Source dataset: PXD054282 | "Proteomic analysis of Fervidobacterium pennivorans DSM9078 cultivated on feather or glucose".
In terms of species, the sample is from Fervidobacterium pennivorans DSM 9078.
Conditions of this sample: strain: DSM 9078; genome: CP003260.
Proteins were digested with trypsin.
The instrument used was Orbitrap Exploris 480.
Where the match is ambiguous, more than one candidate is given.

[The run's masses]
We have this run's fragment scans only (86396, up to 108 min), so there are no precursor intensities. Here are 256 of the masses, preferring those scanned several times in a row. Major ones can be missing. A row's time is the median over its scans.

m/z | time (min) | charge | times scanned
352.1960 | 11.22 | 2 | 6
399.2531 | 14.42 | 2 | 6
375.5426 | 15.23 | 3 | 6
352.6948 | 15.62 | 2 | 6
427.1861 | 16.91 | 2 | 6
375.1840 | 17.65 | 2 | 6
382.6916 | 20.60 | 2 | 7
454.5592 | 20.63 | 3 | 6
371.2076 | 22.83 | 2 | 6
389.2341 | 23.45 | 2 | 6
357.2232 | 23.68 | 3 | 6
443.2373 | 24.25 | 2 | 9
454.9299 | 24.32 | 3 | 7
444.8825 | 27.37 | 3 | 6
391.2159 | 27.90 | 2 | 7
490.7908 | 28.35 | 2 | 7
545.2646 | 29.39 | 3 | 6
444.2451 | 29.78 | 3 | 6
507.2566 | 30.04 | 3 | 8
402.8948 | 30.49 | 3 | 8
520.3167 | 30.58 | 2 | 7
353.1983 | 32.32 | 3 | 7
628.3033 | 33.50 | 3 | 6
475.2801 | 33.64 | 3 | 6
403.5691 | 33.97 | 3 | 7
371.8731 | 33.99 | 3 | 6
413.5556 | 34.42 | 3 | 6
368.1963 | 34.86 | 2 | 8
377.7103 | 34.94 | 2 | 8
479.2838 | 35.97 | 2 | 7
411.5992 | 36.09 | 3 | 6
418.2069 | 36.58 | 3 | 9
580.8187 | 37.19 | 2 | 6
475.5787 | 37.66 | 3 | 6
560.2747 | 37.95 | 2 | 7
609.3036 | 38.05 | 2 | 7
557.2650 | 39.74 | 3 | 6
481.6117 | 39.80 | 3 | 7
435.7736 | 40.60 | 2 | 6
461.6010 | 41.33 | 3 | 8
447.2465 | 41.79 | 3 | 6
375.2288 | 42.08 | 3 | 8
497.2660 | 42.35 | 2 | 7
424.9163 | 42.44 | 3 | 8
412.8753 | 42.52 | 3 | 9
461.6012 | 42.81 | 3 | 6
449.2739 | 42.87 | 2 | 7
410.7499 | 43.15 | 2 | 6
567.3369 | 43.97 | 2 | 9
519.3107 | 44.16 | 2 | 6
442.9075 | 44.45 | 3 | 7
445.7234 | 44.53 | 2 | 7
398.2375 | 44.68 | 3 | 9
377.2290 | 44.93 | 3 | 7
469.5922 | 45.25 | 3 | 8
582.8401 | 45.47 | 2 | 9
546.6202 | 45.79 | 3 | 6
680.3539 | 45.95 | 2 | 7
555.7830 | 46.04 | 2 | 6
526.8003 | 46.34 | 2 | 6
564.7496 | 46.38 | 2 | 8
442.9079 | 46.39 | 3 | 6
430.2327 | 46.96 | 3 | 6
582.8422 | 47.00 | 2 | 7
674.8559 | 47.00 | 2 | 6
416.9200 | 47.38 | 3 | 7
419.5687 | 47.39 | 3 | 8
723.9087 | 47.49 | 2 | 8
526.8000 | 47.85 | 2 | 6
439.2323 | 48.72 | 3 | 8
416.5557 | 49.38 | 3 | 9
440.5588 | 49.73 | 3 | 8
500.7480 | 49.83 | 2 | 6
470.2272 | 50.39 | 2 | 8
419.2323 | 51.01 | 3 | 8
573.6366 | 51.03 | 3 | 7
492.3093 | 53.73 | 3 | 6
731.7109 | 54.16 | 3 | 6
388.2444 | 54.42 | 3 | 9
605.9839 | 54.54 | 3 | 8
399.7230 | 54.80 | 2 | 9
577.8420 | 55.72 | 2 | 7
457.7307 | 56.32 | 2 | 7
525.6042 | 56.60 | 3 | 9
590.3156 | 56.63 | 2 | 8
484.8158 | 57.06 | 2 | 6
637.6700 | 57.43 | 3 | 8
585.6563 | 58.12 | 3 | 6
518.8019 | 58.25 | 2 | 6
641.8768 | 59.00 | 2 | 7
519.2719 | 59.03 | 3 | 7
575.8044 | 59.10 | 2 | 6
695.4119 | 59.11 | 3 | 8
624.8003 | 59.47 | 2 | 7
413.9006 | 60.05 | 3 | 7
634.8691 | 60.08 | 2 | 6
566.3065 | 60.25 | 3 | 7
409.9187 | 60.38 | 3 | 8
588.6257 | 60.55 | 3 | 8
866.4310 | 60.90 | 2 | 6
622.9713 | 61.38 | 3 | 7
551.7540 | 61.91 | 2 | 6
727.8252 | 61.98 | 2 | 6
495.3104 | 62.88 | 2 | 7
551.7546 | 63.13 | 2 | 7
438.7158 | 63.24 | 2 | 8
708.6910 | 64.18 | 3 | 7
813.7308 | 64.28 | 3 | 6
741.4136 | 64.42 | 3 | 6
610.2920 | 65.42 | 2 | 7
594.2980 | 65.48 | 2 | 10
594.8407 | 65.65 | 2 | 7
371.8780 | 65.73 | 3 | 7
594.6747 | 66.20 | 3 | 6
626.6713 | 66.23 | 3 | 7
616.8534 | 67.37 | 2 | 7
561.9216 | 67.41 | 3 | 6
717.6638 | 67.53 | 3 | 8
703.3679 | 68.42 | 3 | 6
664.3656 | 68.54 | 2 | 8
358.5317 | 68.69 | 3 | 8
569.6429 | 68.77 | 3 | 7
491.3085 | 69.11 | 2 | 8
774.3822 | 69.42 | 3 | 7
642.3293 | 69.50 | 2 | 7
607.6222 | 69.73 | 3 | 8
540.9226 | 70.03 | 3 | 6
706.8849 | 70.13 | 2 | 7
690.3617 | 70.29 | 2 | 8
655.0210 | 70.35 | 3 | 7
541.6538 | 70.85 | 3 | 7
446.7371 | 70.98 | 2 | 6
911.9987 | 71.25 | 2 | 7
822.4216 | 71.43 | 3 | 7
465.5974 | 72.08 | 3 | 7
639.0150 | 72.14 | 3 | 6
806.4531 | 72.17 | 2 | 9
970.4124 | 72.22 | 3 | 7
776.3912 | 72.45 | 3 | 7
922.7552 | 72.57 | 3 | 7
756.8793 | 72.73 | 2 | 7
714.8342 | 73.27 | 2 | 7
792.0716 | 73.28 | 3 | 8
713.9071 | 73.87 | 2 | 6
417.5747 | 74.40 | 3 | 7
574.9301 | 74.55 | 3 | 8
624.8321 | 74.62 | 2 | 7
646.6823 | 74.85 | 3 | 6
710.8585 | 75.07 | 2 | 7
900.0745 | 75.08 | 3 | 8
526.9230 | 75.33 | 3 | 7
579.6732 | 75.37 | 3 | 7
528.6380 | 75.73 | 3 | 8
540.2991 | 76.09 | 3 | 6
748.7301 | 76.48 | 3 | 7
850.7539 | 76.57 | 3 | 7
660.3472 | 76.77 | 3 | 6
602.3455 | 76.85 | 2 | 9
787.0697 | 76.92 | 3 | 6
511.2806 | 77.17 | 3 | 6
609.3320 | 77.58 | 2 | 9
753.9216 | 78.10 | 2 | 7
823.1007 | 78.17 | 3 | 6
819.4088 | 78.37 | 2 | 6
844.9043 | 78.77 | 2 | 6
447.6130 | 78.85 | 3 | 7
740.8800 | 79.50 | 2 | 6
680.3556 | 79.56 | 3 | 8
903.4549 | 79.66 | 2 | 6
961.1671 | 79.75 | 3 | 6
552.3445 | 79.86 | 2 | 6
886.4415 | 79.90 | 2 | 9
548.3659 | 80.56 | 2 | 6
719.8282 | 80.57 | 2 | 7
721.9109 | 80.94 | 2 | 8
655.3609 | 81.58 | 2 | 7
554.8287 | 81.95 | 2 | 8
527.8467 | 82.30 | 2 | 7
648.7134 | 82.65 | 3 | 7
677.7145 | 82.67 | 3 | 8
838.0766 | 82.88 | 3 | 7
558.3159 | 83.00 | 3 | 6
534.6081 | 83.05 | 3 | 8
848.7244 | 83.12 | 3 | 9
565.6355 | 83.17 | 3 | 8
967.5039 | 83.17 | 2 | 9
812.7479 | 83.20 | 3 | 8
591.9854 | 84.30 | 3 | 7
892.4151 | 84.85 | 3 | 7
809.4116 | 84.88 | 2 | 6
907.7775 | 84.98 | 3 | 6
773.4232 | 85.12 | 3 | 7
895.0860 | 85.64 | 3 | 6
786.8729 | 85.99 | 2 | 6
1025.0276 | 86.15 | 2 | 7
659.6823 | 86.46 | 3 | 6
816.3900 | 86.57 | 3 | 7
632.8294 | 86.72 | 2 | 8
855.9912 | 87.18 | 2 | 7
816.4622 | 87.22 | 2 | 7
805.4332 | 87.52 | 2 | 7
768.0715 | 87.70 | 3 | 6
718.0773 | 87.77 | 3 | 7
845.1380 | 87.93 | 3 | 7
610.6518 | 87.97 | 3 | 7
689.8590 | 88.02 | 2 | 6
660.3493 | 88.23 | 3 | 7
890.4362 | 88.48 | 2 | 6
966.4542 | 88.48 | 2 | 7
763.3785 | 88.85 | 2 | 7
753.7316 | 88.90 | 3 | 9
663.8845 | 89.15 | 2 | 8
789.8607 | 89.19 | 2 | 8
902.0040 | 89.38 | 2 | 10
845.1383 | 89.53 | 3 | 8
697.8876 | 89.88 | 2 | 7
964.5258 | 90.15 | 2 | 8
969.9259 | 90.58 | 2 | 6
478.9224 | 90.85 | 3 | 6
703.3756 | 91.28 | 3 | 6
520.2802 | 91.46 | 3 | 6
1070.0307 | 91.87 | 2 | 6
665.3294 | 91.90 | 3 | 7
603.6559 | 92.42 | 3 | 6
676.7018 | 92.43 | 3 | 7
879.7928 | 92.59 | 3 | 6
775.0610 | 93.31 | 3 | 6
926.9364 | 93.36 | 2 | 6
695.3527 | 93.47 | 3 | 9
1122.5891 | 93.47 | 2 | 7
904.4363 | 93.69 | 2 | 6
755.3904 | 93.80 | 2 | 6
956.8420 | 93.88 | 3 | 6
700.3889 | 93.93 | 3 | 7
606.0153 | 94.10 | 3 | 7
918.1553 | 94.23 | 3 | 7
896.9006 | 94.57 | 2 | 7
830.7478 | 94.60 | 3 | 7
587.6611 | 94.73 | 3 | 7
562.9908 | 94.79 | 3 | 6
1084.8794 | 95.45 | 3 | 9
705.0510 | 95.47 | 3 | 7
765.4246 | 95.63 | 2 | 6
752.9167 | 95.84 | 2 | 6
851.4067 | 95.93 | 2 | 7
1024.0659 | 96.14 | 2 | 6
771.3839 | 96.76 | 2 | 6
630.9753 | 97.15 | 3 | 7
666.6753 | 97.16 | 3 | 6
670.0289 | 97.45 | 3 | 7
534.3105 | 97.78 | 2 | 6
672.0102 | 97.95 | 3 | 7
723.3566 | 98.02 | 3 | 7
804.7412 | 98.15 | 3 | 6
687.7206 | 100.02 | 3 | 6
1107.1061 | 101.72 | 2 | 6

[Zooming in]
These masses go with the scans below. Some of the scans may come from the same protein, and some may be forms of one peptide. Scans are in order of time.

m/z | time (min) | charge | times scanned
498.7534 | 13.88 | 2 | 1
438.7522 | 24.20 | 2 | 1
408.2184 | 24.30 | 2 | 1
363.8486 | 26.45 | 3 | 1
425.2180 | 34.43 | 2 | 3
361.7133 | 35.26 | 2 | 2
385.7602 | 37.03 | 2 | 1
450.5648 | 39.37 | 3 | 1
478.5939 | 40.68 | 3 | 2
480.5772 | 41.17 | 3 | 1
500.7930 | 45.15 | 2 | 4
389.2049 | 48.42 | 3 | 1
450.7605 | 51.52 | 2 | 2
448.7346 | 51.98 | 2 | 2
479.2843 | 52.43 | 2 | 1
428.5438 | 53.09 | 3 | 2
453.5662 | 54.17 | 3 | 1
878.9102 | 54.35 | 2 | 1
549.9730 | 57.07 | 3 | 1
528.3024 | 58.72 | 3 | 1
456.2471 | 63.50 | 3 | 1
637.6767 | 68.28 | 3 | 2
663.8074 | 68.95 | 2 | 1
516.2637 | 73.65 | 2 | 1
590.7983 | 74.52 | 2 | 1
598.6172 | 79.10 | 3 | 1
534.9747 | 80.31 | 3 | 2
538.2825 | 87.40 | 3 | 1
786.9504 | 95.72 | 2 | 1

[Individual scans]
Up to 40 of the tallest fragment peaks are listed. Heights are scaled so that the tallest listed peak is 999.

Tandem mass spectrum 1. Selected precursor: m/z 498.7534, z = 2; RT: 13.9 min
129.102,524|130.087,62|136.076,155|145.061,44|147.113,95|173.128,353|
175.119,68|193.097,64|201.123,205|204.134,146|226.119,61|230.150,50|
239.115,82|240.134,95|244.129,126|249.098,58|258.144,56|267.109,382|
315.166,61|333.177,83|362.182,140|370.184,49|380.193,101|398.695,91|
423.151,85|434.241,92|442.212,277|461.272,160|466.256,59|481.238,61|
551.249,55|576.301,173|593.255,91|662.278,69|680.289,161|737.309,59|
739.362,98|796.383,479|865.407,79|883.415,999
Annotation: y1 = 147.113, y2 = 204.134, y3 = 333.177, y4 = 461.272, y5 = 576.301, y6 = 739.362, y6++ = 370.184, y7 = 796.383, y7++ = 398.695, y8 = 883.415, y8++ = 442.212, b2 = 201.123, b3 = 258.144, y1-H2O = 129.102, y1-NH3 = 130.087, y3-H2O = 315.166, y8-H2O = 865.407, b3-H2O = 240.134, a2 = 173.128, a3 = 230.150, internal SG = 145.061, internal DK = 244.129, internal SGYD = 423.151, immonium Y = 136.076
Rank 1: ISGYDKEGK (99%)
Source protein: Uncharacterized protein (Ferpe_0954, H9UC21)

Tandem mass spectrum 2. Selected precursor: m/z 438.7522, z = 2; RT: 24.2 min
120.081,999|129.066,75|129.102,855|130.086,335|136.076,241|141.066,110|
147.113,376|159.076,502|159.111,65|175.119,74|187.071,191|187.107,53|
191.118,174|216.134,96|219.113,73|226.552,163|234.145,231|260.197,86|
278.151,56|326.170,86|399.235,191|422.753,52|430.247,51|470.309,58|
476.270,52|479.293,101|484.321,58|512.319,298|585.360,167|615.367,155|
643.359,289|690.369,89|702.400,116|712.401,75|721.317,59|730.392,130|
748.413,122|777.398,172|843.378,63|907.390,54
Annotation: y1 = 147.113, y2 = 234.145, b3 = 399.235, b4 = 512.319, b5 = 643.359, b6 = 730.392, y1-H2O = 129.102, y1-NH3 = 130.086, y2-H2O = 216.134, a4 = 484.321, a5 = 615.367, a6 = 702.400
Rank 1: RLEIMSK (65%); alternatively something else (35%)
Source protein: Adenosylcobinamide-GDP ribazoletransferase (cobS, H9UE17), if the peptide is right

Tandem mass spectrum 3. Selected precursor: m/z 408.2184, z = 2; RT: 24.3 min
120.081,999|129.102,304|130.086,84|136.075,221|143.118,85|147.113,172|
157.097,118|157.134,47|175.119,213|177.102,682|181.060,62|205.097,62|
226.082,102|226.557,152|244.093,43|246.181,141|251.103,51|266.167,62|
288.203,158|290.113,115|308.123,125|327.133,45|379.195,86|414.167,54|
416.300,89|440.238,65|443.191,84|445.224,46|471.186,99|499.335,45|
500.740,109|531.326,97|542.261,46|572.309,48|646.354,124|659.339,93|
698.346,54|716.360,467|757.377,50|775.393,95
Annotation: y1 = 147.113, y2 = 246.181, y4 = 572.309, y5 = 659.339, y6 = 716.360, b2 = 157.097, y1-NH3 = 130.086, y6-H2O = 698.346, a2 = 129.102, internal GSY-H2O = 290.113, internal GSY = 308.123, internal SYY = 414.167, internal GSYY = 471.186, immonium Y = 136.075
Rank 1: VGSYYVK (99%)
Source protein: Uncharacterized protein (Ferpe_0954, H9UC21)

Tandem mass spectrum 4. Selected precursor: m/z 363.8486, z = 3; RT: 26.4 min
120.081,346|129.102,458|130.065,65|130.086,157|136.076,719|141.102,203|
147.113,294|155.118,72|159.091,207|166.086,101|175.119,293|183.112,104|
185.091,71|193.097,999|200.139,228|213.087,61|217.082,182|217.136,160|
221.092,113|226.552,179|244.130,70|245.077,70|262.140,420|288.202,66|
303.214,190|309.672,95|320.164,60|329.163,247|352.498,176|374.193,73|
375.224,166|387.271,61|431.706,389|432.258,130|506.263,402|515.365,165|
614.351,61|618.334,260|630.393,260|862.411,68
Annotation: y1 = 175.119, y2 = 303.214, y3 = 432.258, y4 = 618.334, y4++ = 309.672, y5++ = 374.193, y6 = 862.411, y6++ = 431.706, a2 = 200.139, immonium W = 159.091
Rank 1: NIDEWEKR (99%)
Source protein: Adenosylcobinamide-GDP ribazoletransferase (cobS, H9UE17)

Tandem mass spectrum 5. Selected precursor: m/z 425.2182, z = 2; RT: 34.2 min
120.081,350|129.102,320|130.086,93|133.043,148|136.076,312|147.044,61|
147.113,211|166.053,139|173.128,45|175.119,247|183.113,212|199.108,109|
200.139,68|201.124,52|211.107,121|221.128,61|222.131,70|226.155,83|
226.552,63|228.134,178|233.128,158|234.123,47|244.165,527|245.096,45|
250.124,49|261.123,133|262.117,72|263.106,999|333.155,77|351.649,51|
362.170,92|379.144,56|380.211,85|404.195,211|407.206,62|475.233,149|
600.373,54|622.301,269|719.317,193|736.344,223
Annotation: y1 = 147.113, y2 = 244.165, y3 = 404.195, y4 = 475.233, y5 = 622.301, y6 = 736.344, b2 = 228.134, y1-H2O = 129.102, y1-NH3 = 130.086, y2-H2O = 226.155, y6-NH3 = 719.317, b2-NH3 = 211.107, a2 = 200.139, internal NFA = 333.155, internal FAC(cam) = 379.144, immonium F = 120.081, immonium C(cam) = 133.043
Rank 1: LNFAC(cam)PK (99%)
Source protein: cysteine-S-conjugate beta-lyase (Ferpe_0257, H9UA60)

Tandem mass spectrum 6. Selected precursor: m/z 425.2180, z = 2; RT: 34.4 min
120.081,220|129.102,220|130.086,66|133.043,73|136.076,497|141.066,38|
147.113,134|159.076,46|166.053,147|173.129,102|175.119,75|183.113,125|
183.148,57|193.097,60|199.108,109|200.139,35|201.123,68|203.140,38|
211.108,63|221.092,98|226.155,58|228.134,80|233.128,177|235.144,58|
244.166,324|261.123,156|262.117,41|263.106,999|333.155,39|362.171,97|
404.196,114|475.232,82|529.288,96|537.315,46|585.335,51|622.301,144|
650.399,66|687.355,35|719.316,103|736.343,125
Same precursor as scan 5 and at about the same time. Recurring here: scan 5's b2, y1, y2, y3, y4, y5 and y6.
Annotation: y1 = 147.113, y2 = 244.166, y3 = 404.196, y4 = 475.232, y5 = 622.301, y6 = 736.343, b2 = 228.134, y1-H2O = 129.102, y1-NH3 = 130.086, y2-H2O = 226.155, y6-NH3 = 719.316, b2-NH3 = 211.108, a2 = 200.139, internal NFA = 333.155, immonium F = 120.081, immonium C(cam) = 133.043
Rank 1: LNFAC(cam)PK (99%)
Source protein: cysteine-S-conjugate beta-lyase (Ferpe_0257, H9UA60)

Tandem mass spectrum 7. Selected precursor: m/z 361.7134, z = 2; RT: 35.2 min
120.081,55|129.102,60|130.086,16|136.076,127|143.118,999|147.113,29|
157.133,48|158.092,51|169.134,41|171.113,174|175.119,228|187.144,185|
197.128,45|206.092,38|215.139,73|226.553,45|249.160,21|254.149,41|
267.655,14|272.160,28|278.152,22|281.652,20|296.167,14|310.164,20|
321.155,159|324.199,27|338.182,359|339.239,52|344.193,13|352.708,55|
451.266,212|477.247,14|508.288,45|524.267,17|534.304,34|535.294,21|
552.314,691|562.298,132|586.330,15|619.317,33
Annotation: nothing assigned
Rank 1: unassigned

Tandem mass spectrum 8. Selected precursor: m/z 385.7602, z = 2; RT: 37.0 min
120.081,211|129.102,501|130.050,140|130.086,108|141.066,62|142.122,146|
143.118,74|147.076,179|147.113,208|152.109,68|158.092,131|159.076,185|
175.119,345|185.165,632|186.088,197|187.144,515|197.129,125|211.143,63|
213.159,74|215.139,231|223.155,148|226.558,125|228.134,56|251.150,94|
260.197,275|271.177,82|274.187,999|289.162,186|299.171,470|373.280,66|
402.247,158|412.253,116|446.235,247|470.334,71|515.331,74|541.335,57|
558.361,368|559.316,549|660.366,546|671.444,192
Annotation: y1 = 147.113, y2 = 260.197, y3 = 373.280, y5 = 558.361, y6 = 671.444, b2 = 213.159, y1-H2O = 129.102, y1-NH3 = 130.086, y5-NH3 = 541.335, a2 = 185.165, internal INA = 299.171, internal INAI = 412.253
Rank 1: VINAIIK (75%); alternatively VIANLIK (20%)
More than one peptide fits the precursor and some of the fragments.
Source protein: cysteine-S-conjugate beta-lyase (Ferpe_0257, H9UA60), if the peptide is right

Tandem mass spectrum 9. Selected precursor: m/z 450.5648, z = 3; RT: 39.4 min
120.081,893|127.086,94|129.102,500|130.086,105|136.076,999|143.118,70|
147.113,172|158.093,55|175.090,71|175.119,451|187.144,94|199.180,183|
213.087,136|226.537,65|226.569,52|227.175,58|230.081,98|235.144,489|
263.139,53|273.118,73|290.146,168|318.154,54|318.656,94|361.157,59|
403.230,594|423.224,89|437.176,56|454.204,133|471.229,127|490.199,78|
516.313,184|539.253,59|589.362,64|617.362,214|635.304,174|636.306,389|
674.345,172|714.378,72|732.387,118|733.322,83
Annotation: y1 = 175.119, y2 = 290.146, y3 = 403.230, y4 = 516.313, y5 = 617.362, y6 = 732.387, b4 = 471.229, b6 = 733.322, y1-NH3 = 158.093, y2-NH3 = 273.118, y6-H2O = 714.378, b4-NH3 = 454.204, internal II-CO = 199.180, internal II = 227.175, immonium F = 120.081
Rank 1: KNNNFDTIIDR (99%)
Source protein: cysteine-S-conjugate beta-lyase (Ferpe_0257, H9UA60)

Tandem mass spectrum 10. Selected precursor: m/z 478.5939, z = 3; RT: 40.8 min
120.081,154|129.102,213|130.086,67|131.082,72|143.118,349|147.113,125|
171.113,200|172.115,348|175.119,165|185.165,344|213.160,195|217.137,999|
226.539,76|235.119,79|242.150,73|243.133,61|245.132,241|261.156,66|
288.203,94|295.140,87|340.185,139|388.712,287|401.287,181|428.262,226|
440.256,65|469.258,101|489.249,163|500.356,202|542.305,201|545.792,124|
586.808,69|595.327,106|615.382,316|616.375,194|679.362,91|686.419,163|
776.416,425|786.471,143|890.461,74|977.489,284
Annotation: y1 = 175.119, y4 = 428.262, y5 = 542.305, y6 = 679.362, y6++ = 340.185, y7 = 776.416, y7++ = 388.712, y8 = 890.461, y9 = 977.489, y9++ = 489.249, y10++ = 545.792, y11++ = 595.327, b2 = 245.132, y11-NH3++ = 586.808, a2 = 217.137, internal IV-CO = 185.165, internal IV = 213.160, internal PH = 235.119
Rank 1: MIVISNPHNPVGR (99%)
Source protein: cysteine-S-conjugate beta-lyase (Ferpe_0257, H9UA60)

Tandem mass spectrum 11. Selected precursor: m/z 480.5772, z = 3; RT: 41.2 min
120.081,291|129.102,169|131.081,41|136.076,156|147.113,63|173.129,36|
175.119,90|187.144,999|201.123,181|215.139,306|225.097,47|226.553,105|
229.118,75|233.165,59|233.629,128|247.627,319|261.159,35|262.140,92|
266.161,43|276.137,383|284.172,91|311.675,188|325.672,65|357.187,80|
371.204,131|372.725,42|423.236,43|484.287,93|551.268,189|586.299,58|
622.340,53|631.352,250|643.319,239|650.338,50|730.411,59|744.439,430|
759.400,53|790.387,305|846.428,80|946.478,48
Annotation: y1 = 175.119, y3 = 423.236, y4 = 586.299, y5 = 643.319, y6 = 790.387, y8 = 946.478, b3 = 357.187, b4++ = 247.627, b5 = 551.268, b5++ = 276.137, b6 = 650.338, b6++ = 325.672, a6 = 622.340, immonium F = 120.081, immonium Y = 136.076
Rank 1: RAEHGVFGYTFR (99%)
Source protein: cysteine-S-conjugate beta-lyase (Ferpe_0257, H9UA60)
Further peaks fit a co-eluting peptide: TILFISHK/2 at m/z 479.79, with y1 = 147.113, b2 = 215.139, y2 = 284.172, y3 = 371.204, y4 = 484.287, y5 = 631.352, y6 = 744.439

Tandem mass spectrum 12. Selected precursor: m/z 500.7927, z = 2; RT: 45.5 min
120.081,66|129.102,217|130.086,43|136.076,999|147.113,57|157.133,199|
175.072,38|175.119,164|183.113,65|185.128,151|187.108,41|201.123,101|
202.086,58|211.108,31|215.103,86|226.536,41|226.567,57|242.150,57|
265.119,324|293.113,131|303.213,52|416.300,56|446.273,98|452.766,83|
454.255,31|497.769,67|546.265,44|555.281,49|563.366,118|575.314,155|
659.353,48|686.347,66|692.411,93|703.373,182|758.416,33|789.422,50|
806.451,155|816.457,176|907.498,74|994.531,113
Annotation: y1 = 175.119, y4 = 446.273, y5 = 575.314, y6 = 703.373, y7 = 816.457, b2 = 185.128, y6-NH3 = 686.347, a2 = 157.133
Rank 1: ALLQEGLTR (99%)
Source protein: cysteine-S-conjugate beta-lyase (Ferpe_0257, H9UA60)

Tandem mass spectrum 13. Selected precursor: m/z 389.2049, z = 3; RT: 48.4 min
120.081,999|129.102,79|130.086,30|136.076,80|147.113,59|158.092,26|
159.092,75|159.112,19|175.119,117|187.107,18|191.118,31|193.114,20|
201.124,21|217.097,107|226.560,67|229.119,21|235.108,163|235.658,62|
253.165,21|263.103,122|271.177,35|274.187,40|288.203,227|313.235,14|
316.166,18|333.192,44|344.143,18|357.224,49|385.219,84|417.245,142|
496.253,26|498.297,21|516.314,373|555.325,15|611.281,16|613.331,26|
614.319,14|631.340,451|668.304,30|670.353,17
Annotation: y1 = 147.113, y2 = 333.192, y3 = 496.253, y4 = 611.281, y5 = 668.304, b3 = 385.219, b3++ = 193.114, b5 = 555.325, b6 = 670.353, y1-H2O = 129.102, y1-NH3 = 130.086, y2-NH3 = 316.166, b2-NH3 = 253.165, a3 = 357.224, immonium Y = 136.076, immonium W = 159.092
Rank 1: IRDIGDYWK (99%)
Source protein: cysteine-S-conjugate beta-lyase (Ferpe_0257, H9UA60)

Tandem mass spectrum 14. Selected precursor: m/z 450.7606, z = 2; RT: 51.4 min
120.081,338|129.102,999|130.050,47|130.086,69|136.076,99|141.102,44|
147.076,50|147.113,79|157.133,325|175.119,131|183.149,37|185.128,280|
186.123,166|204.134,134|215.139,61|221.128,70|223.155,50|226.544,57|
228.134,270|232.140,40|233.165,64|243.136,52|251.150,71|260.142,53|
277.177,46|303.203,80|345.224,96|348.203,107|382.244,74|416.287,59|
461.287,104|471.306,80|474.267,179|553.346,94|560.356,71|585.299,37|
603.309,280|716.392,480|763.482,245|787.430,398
Annotation: y1 = 175.119, y3 = 345.224, y4 = 474.267, y5 = 603.309, y6 = 716.392, b2 = 185.128, y5-H2O = 585.299, a2 = 157.133
Rank 1: ALLEEGLR (98%)
Source protein: a variant or close relative of cysteine-S-conjugate beta-lyase (Ferpe_0257, H9UA60)
Further peaks fit a co-eluting peptide: MKINVPLHIVGK/3 at m/z 450.28, with y1 = 147.113, y2 = 204.134, b2 = 260.142, y3 = 303.203, y4 = 416.287, y5 = 553.346, y7 = 763.482

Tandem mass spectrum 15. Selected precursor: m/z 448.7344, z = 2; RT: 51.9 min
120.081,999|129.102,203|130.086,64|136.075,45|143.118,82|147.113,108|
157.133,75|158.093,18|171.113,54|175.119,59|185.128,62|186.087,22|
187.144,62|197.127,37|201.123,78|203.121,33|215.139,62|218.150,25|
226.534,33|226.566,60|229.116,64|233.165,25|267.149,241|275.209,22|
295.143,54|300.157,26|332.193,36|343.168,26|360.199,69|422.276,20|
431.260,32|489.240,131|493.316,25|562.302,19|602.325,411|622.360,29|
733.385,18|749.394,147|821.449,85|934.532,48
Annotation: y1 = 175.119, y3 = 360.199, y4 = 489.240, y5 = 602.325, y6 = 749.394, b2 = 295.143, y1-NH3 = 158.093, y3-NH3 = 343.168, a2 = 267.149, internal NA = 186.087, immonium F = 120.081
Rank 1: FFLENAR (99%)
Source protein: cysteine-S-conjugate beta-lyase (Ferpe_0257, H9UA60)
Further peaks fit a co-eluting peptide: IAVEIAQEAFKK/3 at m/z 449.59, with y1 = 147.113, b2 = 185.128, y2 = 275.209, y3 = 422.276, y4 = 493.316, y7 = 821.449, y8 = 934.532

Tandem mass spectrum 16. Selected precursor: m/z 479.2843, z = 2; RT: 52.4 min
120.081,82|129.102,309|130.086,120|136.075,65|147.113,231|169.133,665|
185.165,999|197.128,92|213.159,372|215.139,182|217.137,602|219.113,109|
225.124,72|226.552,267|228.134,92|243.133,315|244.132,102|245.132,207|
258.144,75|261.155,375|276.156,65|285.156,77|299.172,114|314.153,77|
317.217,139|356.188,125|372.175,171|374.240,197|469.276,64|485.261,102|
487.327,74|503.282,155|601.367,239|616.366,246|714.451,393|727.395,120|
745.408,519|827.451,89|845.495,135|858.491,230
Annotation: y1 = 147.113, y2 = 261.155, y3 = 374.240, y4 = 503.282, y5 = 616.366, y6 = 745.408, y7 = 858.491, b2 = 213.159, y1-H2O = 129.102, y1-NH3 = 130.086, y2-NH3 = 244.132, y6-H2O = 727.395, a2 = 185.165, internal LE-CO = 215.139, internal LE-H2O = 225.124, internal IN = 228.134, internal LE = 243.133, internal ELE = 372.175, internal LELE = 485.261
Rank 1: VLELEINK (99%)
Source protein: Uncharacterized protein (Ferpe_0954, H9UC21)
Further peaks fit a co-eluting peptide: LMINAVAVK/2 at m/z 479.79, with b2 = 245.132, y3 = 317.217, y5 = 487.327, y6 = 601.367, y7 = 714.451, y8 = 845.495

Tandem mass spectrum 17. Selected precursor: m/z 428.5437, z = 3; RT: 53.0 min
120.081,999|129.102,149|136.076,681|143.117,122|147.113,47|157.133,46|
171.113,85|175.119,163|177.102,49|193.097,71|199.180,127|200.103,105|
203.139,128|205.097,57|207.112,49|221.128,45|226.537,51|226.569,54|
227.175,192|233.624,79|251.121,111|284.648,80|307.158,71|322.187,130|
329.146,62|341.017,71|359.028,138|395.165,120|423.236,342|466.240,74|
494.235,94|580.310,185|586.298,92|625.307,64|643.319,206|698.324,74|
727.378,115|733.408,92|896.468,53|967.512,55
Relative to scan 11, the neutral mass is about 156.10 Da lighter. Shared peaks include scan 11's y1, y3, y4 and y5. Moved by the same mass: that scan's b5 to 395.165 (b4 here), b6 to 494.235 (b5 here).
Annotation: y1 = 175.119, y2 = 322.187, y3 = 423.236, y4 = 586.298, y5 = 643.319, b4 = 395.165, b5 = 494.235, b7 = 698.324, y4-H2O++ = 284.648, y5-H2O = 625.307, a5 = 466.240, internal FG-CO = 177.102, internal FG = 205.097, immonium F = 120.081, immonium Y = 136.076
Rank 1: AEHGVFGYTFR (99%)
Source protein: cysteine-S-conjugate beta-lyase (Ferpe_0257, H9UA60)

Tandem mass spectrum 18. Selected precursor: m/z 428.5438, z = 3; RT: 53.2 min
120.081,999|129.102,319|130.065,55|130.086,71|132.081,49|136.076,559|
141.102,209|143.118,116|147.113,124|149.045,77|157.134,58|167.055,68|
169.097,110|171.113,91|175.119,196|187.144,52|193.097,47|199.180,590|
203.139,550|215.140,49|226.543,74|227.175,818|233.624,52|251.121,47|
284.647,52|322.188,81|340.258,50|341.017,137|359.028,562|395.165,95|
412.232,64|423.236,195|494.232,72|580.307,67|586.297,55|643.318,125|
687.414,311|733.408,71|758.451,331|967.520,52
The same precursor as scan 17 and at about the same time. Recurring here: that scan's b4, b5, y1, y2, y3, y4 and y5.
Annotation: y1 = 175.119, y2 = 322.188, y3 = 423.236, y4 = 586.297, y5 = 643.318, b4 = 395.165, b5 = 494.232, y4-H2O++ = 284.647, immonium F = 120.081, immonium Y = 136.076
Rank 1: AEHGVFGYTFR (99%)
Source protein: cysteine-S-conjugate beta-lyase (Ferpe_0257, H9UA60)

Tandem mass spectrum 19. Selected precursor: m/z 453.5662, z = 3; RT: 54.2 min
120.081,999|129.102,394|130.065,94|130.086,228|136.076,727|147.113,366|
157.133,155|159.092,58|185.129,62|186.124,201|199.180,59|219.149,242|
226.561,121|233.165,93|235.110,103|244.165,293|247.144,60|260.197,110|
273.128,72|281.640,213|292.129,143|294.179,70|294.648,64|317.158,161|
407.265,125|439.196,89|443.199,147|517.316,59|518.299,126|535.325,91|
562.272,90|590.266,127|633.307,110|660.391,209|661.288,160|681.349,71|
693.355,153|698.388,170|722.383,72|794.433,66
Annotation: y1 = 147.113, y2 = 260.197, y3 = 407.265, y4 = 535.325, y5 = 698.388, b4 = 443.199, b5 = 590.266, y1-H2O = 129.102, y1-NH3 = 130.086, y4-H2O = 517.316, y4-NH3 = 518.299, a5 = 562.272, internal AY = 235.110, internal YQ = 292.129, internal YQF = 439.196, immonium F = 120.081, immonium Y = 136.076
Rank 1: GNRDFAYQFIK (99%)
Source protein: cysteine-S-conjugate beta-lyase (Ferpe_0257, H9UA60)

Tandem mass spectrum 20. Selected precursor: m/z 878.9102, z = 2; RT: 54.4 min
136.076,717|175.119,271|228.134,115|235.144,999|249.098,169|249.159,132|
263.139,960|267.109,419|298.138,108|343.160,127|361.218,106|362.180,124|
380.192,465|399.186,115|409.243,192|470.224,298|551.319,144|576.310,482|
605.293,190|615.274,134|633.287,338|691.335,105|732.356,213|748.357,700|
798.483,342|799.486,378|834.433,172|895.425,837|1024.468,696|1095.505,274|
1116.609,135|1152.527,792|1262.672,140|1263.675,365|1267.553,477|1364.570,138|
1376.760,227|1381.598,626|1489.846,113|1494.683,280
Annotation: y1 = 175.119, y3 = 361.218, y5 = 576.310, y6 = 691.335, y7 = 748.357, y8 = 895.425, y9 = 1024.468, y10 = 1095.505, y11 = 1152.527, y12 = 1267.553, y13 = 1381.598, y14 = 1494.683, b2 = 263.139, b5 = 605.293, y13-NH3 = 1364.570, a2 = 235.144, internal LN = 228.134, internal LND = 343.160, immonium Y = 136.076
Rank 1: VYLNDGAEFGDSQSVR (99%)
Source protein: cysteine-S-conjugate beta-lyase (Ferpe_0257, H9UA60)

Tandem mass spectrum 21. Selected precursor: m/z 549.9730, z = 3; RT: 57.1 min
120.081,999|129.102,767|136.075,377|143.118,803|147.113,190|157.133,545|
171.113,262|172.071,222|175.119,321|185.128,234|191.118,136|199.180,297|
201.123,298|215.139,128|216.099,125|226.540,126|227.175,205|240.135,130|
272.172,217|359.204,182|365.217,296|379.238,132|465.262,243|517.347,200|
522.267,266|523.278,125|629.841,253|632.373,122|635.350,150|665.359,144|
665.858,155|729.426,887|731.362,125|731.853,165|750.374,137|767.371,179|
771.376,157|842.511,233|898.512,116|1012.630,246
Annotation: y1 = 175.119, y4 = 517.347, y5 = 632.373, y6 = 729.426, y6++ = 365.217, y7 = 842.511, b2 = 171.113, a2 = 143.118, immonium Y = 136.075
Rank 1: GLTNSYGIIPDKTLR (99%)
Source protein: cysteine-S-conjugate beta-lyase (Ferpe_0257, H9UA60)

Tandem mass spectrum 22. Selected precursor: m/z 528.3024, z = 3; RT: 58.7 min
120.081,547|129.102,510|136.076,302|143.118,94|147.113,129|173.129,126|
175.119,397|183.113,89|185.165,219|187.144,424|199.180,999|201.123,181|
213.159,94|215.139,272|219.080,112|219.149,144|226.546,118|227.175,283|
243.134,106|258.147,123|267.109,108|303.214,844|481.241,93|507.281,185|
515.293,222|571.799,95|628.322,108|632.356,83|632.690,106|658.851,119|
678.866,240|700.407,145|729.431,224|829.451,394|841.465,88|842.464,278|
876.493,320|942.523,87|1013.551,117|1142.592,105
Annotation: y1 = 175.119, y2 = 303.214, y4 = 515.293, y4++ = 258.147, y6 = 729.431, y7 = 876.493, y8 = 1013.551, y8++ = 507.281, y9 = 1142.592, y9++ = 571.799, y11++ = 678.866, b2 = 227.175, a2 = 199.180, internal LT-CO = 187.144, internal LT = 215.139, internal IE = 243.134, internal EH = 267.109, internal TIEH = 481.241, immonium F = 120.081
Rank 1: LLTIEHFTLPDKR (99%)
Source protein: cysteine-S-conjugate beta-lyase (Ferpe_0257, H9UA60)

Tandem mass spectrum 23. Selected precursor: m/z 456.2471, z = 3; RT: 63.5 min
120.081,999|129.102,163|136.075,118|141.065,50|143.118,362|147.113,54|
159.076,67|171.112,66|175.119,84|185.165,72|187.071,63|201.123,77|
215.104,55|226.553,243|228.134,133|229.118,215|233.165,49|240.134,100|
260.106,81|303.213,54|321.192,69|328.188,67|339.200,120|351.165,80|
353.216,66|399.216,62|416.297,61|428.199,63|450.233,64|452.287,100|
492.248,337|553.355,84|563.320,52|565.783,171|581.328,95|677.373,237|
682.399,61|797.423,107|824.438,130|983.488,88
Annotation: y1 = 175.119, y2 = 303.213, y5 = 677.373, y6 = 824.438, b2 = 171.112, b3 = 228.134, a2 = 143.118, internal GAM = 260.106, immonium F = 120.081, immonium Y = 136.075
Rank 1: GLGAMLFPYNKR (80%); alternatively something else (20%)
Source protein: Adenosylcobinamide-GDP ribazoletransferase (cobS, H9UE17), if the peptide is right

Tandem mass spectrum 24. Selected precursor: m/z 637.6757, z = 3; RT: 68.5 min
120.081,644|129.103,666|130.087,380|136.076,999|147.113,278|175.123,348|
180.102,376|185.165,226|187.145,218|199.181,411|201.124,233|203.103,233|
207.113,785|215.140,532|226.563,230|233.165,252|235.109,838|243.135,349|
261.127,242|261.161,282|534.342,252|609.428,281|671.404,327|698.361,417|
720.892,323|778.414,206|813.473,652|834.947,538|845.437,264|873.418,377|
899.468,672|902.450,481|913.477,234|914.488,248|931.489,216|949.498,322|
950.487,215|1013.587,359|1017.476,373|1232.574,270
Annotation: y4 = 534.342, y5 = 671.404, y12++ = 720.892, y14++ = 834.947, y15++ = 899.468, b2 = 243.135, a2 = 215.140, immonium F = 120.081
Rank 1: IELDGRDEQAIHFLVR (90%)
Source protein: cysteine-S-conjugate beta-lyase (Ferpe_0257, H9UA60)
Further peaks fit a co-eluting peptide: AYILSMSQDGFGTDHIR/3 at m/z 637.64, with b2 = 235.109, y6 = 698.361, y8 = 902.450, y9 = 1017.476, y11 = 1232.574

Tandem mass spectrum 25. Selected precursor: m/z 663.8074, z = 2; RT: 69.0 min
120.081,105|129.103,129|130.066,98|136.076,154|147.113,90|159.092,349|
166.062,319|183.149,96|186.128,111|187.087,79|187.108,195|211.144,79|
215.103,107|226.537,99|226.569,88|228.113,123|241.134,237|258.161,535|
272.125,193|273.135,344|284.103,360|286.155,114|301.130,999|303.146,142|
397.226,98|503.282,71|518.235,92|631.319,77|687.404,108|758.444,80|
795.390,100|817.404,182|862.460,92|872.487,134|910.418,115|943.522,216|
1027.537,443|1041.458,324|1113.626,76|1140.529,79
Annotation: y1 = 147.113, y4 = 503.282, y6 = 795.390, y7 = 910.418, y8 = 1041.458, y9 = 1140.529, b2 = 286.155, y1-H2O = 129.103, a2 = 258.161, immonium Y = 136.076, immonium W = 159.092
Rank 1: WVMDYENLEK (99%)
Source protein: cysteine-S-conjugate beta-lyase (Ferpe_0257, H9UA60)
Further peaks fit a co-eluting peptide: DVGLANAGAIEGLK/2 at m/z 664.36, with b2 = 215.103, b3 = 272.125, y7 = 687.404, y8 = 758.444, y9 = 872.487, y10 = 943.522, y12 = 1113.626

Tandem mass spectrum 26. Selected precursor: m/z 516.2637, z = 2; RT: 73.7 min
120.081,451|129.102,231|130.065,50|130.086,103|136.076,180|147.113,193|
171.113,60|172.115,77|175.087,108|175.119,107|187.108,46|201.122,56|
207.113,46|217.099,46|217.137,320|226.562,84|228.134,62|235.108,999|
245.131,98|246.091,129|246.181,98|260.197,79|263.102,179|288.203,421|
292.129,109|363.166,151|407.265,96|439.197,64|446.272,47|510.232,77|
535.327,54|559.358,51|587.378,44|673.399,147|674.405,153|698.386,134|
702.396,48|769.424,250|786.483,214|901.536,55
Compared with scan 19, the neutral mass is about 327.16 Da lighter. Shared peaks include scan 19's y1, y2, y3, y4 and y5. Shifted by that mass: that scan's b5 to 263.102 (b2 here).
Annotation: y1 = 147.113, y2 = 260.197, y3 = 407.265, y4 = 535.327, y5 = 698.386, y6 = 769.424, b2 = 263.102, y1-H2O = 129.102, y1-NH3 = 130.086, a2 = 235.108, internal YQ = 292.129, internal AYQ = 363.166, internal YQF = 439.197, internal FAYQ = 510.232, immonium F = 120.081, immonium Y = 136.076
Rank 1: DFAYQFIK (99%)
Source protein: cysteine-S-conjugate beta-lyase (Ferpe_0257, H9UA60)
Further peaks fit a co-eluting peptide: MIINLSAIR/2 at m/z 515.81, with y1 = 175.119, b2 = 245.131, y2 = 288.203, y4 = 446.272, y5 = 559.358, y6 = 673.399, y7 = 786.483

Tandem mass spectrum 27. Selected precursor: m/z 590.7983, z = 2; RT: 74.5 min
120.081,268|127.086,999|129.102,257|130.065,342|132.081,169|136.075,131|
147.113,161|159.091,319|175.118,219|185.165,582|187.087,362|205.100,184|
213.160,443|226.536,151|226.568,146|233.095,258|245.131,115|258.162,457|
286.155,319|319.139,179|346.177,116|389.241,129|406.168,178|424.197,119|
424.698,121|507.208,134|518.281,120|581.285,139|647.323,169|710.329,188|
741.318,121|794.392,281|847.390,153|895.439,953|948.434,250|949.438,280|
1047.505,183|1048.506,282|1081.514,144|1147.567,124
Annotation: y1 = 147.113, y3 = 389.241, y4 = 518.281, y5 = 647.323, y6 = 794.392, y7 = 895.439, y8 = 1081.514, b2 = 286.155, y1-H2O = 129.102, a2 = 258.162, internal TFEE = 507.208, immonium F = 120.081, immonium W = 159.091
Rank 1: VWTFEELEK (99%)
Source protein: cysteine-S-conjugate beta-lyase (Ferpe_0257, H9UA60)
Further peaks fit a co-eluting peptide: SGMTMLVVTHEMGFAR/3 at m/z 589.62, with y1 = 175.118, y5 = 581.285, y6 = 710.329, y7 = 847.390, y8 = 948.434, y9 = 1047.505

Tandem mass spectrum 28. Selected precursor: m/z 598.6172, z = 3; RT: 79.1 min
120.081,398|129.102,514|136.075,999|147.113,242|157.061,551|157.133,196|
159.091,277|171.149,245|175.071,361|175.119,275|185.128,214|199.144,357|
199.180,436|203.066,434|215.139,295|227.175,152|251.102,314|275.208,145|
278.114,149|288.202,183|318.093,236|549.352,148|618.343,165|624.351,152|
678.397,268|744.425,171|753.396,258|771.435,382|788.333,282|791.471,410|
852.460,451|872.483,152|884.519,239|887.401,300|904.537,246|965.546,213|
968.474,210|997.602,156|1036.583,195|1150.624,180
Annotation: y1 = 147.113, y2 = 275.208, y4 = 624.351, y5 = 753.396, y6 = 852.460, y7 = 965.546, y8 = 1036.583, y9 = 1150.624, b2 = 203.066, b3 = 318.093, y1-H2O = 129.102, a2 = 175.071, immonium Y = 136.075, immonium W = 159.091
Rank 1: SDDYYNAIVEWYKK (99%)
Source protein: cysteine-S-conjugate beta-lyase (Ferpe_0257, H9UA60)

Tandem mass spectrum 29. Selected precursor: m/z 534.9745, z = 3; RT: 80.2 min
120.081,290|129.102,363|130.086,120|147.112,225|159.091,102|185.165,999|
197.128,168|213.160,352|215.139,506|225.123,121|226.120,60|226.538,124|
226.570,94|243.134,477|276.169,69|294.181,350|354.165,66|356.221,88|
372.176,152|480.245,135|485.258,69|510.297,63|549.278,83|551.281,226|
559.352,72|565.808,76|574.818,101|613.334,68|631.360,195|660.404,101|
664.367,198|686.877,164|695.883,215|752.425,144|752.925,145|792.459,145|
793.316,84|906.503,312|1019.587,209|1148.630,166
Compared with scan 16, this peptide measures about 645.35 Da heavier. Recurring here: scan 16's b2 and y1. Moved by the same mass: that scan's y2 to 906.503 (y8 here), y3 to 1019.587 (y9 here), y4 to 1148.630 (y10 here).
Annotation: y1 = 147.112, y2 = 294.181, y4 = 480.245, y5 = 551.281, y6 = 664.367, y7 = 792.459, y8 = 906.503, y9 = 1019.587, y9++ = 510.297, y10 = 1148.630, y10++ = 574.818, y11++ = 631.360, y12++ = 695.883, y13++ = 752.425, b2 = 213.160, y1-H2O = 129.102, y1-NH3 = 130.086, y2-H2O = 276.169, y10-H2O++ = 565.808, y12-H2O++ = 686.877, a2 = 185.165, internal LE-CO = 215.139, internal LE-H2O = 225.123, internal LE = 243.134, internal ELE-H2O = 354.165, internal ELE = 372.176, internal LELE = 485.258, immonium F = 120.081, y13++ M+1 = 752.925
Rank 1: VLELEINKLAGEFK (99%)
Source protein: Uncharacterized protein (Ferpe_0954, H9UC21)

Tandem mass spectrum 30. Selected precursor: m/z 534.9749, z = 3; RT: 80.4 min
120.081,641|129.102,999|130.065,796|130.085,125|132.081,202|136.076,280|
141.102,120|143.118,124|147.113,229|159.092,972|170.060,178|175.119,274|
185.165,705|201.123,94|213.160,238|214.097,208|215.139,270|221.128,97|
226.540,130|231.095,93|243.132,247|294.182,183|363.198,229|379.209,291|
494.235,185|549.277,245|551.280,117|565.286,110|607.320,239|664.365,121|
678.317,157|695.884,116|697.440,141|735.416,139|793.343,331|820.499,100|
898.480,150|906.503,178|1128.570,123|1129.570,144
The same precursor as scan 29 and at about the same time. Shared peaks include that scan's b2, y1, y2, y5, y6, y8 and y12++.
Annotation: y1 = 147.113, y2 = 294.182, y5 = 551.280, y6 = 664.365, y8 = 906.503, y12++ = 695.884, b2 = 213.160, y1-H2O = 129.102, y1-NH3 = 130.085, a2 = 185.165, immonium F = 120.081
Rank 1: VLELEINKLAGEFK (90%)
Source protein: Uncharacterized protein (Ferpe_0954, H9UC21)
Further peaks fit a co-eluting peptide: WWVTEYKIDGFR/3 at m/z 533.94, with y1 = 175.119, y3 = 379.209, y4 = 494.235, y5 = 607.320, y6 = 735.416, y7 = 898.480, y9 = 1128.570

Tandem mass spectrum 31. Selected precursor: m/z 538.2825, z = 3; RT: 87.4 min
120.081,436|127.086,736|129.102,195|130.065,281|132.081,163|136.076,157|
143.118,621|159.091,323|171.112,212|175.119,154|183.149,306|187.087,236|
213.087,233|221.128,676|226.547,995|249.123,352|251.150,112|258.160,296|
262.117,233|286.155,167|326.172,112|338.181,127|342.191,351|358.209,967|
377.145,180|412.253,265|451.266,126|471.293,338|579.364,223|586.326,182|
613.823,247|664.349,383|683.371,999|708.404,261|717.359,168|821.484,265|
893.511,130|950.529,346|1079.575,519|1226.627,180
Against scan 27, the neutral mass is about 432.24 Da heavier. Shared peaks include scan 27's b2. Shifted by that mass: scan 27's y1 to 579.364 (y4 here), y3 to 821.484 (y6 here), y4 to 950.529 (y7 here), y5 to 1079.575 (y8 here).
Annotation: y1 = 175.119, y2 = 338.181, y3 = 451.266, y4 = 579.364, y5 = 708.404, y6 = 821.484, y7 = 950.529, y8 = 1079.575, y9++ = 613.823, y10++ = 664.349, b2 = 286.155, a2 = 258.160, immonium F = 120.081, immonium Y = 136.076, immonium W = 159.091
Rank 1: VWTFEELEKLYR (99%)
Source protein: cysteine-S-conjugate beta-lyase (Ferpe_0257, H9UA60)

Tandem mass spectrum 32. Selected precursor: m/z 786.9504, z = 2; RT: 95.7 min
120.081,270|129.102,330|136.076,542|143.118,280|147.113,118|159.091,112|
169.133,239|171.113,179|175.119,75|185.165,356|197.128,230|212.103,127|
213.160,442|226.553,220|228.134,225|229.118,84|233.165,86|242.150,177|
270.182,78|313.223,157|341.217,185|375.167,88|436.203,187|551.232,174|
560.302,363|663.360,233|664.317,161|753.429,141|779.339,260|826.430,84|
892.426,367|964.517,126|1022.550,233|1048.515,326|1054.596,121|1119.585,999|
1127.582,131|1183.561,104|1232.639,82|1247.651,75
Annotation: y1 = 175.119, y5 = 663.360, y6 = 826.430, y8 = 1022.550, y9 = 1119.585, y9++ = 560.302, y10 = 1247.651, b2 = 213.160, a2 = 185.165, internal PV-CO = 169.133, internal PV = 197.128, internal IQ = 242.150, immonium F = 120.081, immonium Y = 136.076
Rank 1: VIIQPPVYPPFFR (99%)
Source protein: cysteine-S-conjugate beta-lyase (Ferpe_0257, H9UA60)
Further peaks fit a co-eluting peptide: AVGIVANQPNYLAGVLDIDSSDK/3 at m/z 787.08, with y1 = 147.113, b2 = 171.113, b3 = 228.134, b4 = 341.217, y4 = 436.203, y5 = 551.232, y6 = 664.317, b8 = 753.429, y7 = 779.339, y8 = 892.426, b10 = 964.517, y10 = 1048.515, b11 = 1127.582, y12 = 1232.639

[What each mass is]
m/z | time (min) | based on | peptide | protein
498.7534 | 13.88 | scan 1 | ISGYDKEGK | Uncharacterized protein (H9UC21)
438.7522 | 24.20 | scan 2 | RLEIMSK (uncertain) | cobS, if the peptide is right
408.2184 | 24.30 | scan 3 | VGSYYVK | Uncharacterized protein (H9UC21)
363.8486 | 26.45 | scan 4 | NIDEWEKR | cobS
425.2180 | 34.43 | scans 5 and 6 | LNFAC(cam)PK | cysteine-S-conjugate beta-lyase (H9UA60)
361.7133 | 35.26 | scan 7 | unlabelled | -
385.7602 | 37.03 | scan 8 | VINAIIK (uncertain) | cysteine-S-conjugate beta-lyase (H9UA60), if the peptide is right
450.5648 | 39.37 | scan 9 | KNNNFDTIIDR | cysteine-S-conjugate beta-lyase (H9UA60)
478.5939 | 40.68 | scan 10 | MIVISNPHNPVGR | cysteine-S-conjugate beta-lyase (H9UA60)
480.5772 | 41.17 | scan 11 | RAEHGVFGYTFR | cysteine-S-conjugate beta-lyase (H9UA60)
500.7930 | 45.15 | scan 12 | ALLQEGLTR | cysteine-S-conjugate beta-lyase (H9UA60)
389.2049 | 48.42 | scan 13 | IRDIGDYWK | cysteine-S-conjugate beta-lyase (H9UA60)
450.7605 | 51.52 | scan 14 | ALLEEGLR | a variant or close relative of cysteine-S-conjugate beta-lyase (H9UA60)
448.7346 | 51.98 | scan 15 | FFLENAR | cysteine-S-conjugate beta-lyase (H9UA60)
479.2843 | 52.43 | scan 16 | VLELEINK | Uncharacterized protein (H9UC21)
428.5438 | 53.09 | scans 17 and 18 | AEHGVFGYTFR | cysteine-S-conjugate beta-lyase (H9UA60)
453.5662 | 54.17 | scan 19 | GNRDFAYQFIK | cysteine-S-conjugate beta-lyase (H9UA60)
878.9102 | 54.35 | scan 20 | VYLNDGAEFGDSQSVR | cysteine-S-conjugate beta-lyase (H9UA60)
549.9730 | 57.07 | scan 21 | GLTNSYGIIPDKTLR | cysteine-S-conjugate beta-lyase (H9UA60)
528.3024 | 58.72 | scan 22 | LLTIEHFTLPDKR | cysteine-S-conjugate beta-lyase (H9UA60)
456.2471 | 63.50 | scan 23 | GLGAMLFPYNKR (uncertain) | cobS, if the peptide is right
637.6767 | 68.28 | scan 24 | IELDGRDEQAIHFLVR | cysteine-S-conjugate beta-lyase (H9UA60)
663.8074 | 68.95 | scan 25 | WVMDYENLEK | cysteine-S-conjugate beta-lyase (H9UA60)
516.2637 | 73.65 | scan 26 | DFAYQFIK | cysteine-S-conjugate beta-lyase (H9UA60)
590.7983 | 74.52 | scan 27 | VWTFEELEK | cysteine-S-conjugate beta-lyase (H9UA60)
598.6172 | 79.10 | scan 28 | SDDYYNAIVEWYKK | cysteine-S-conjugate beta-lyase (H9UA60)
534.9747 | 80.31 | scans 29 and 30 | VLELEINKLAGEFK | Uncharacterized protein (H9UC21)
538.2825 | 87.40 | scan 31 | VWTFEELEKLYR | cysteine-S-conjugate beta-lyase (H9UA60)
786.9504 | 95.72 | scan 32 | VIIQPPVYPPFFR | cysteine-S-conjugate beta-lyase (H9UA60)

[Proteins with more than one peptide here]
- Scans 1, 3, 16, 29 and 30: 4 peptides of Uncharacterized protein (Ferpe_0954, H9UC21). These scans cover residues 199-228 of its 247 residues.
- Scans 5, 6, 9, 10, 11, 12, 13, 14, 15, 17, 18, 19, 20, 21, 22, 24, 25, 26, 27, 28, 31 and 32: 20 peptides of cysteine-S-conjugate beta-lyase (Ferpe_0257, H9UA60) or of its close relatives. Scan 8 may belong here too.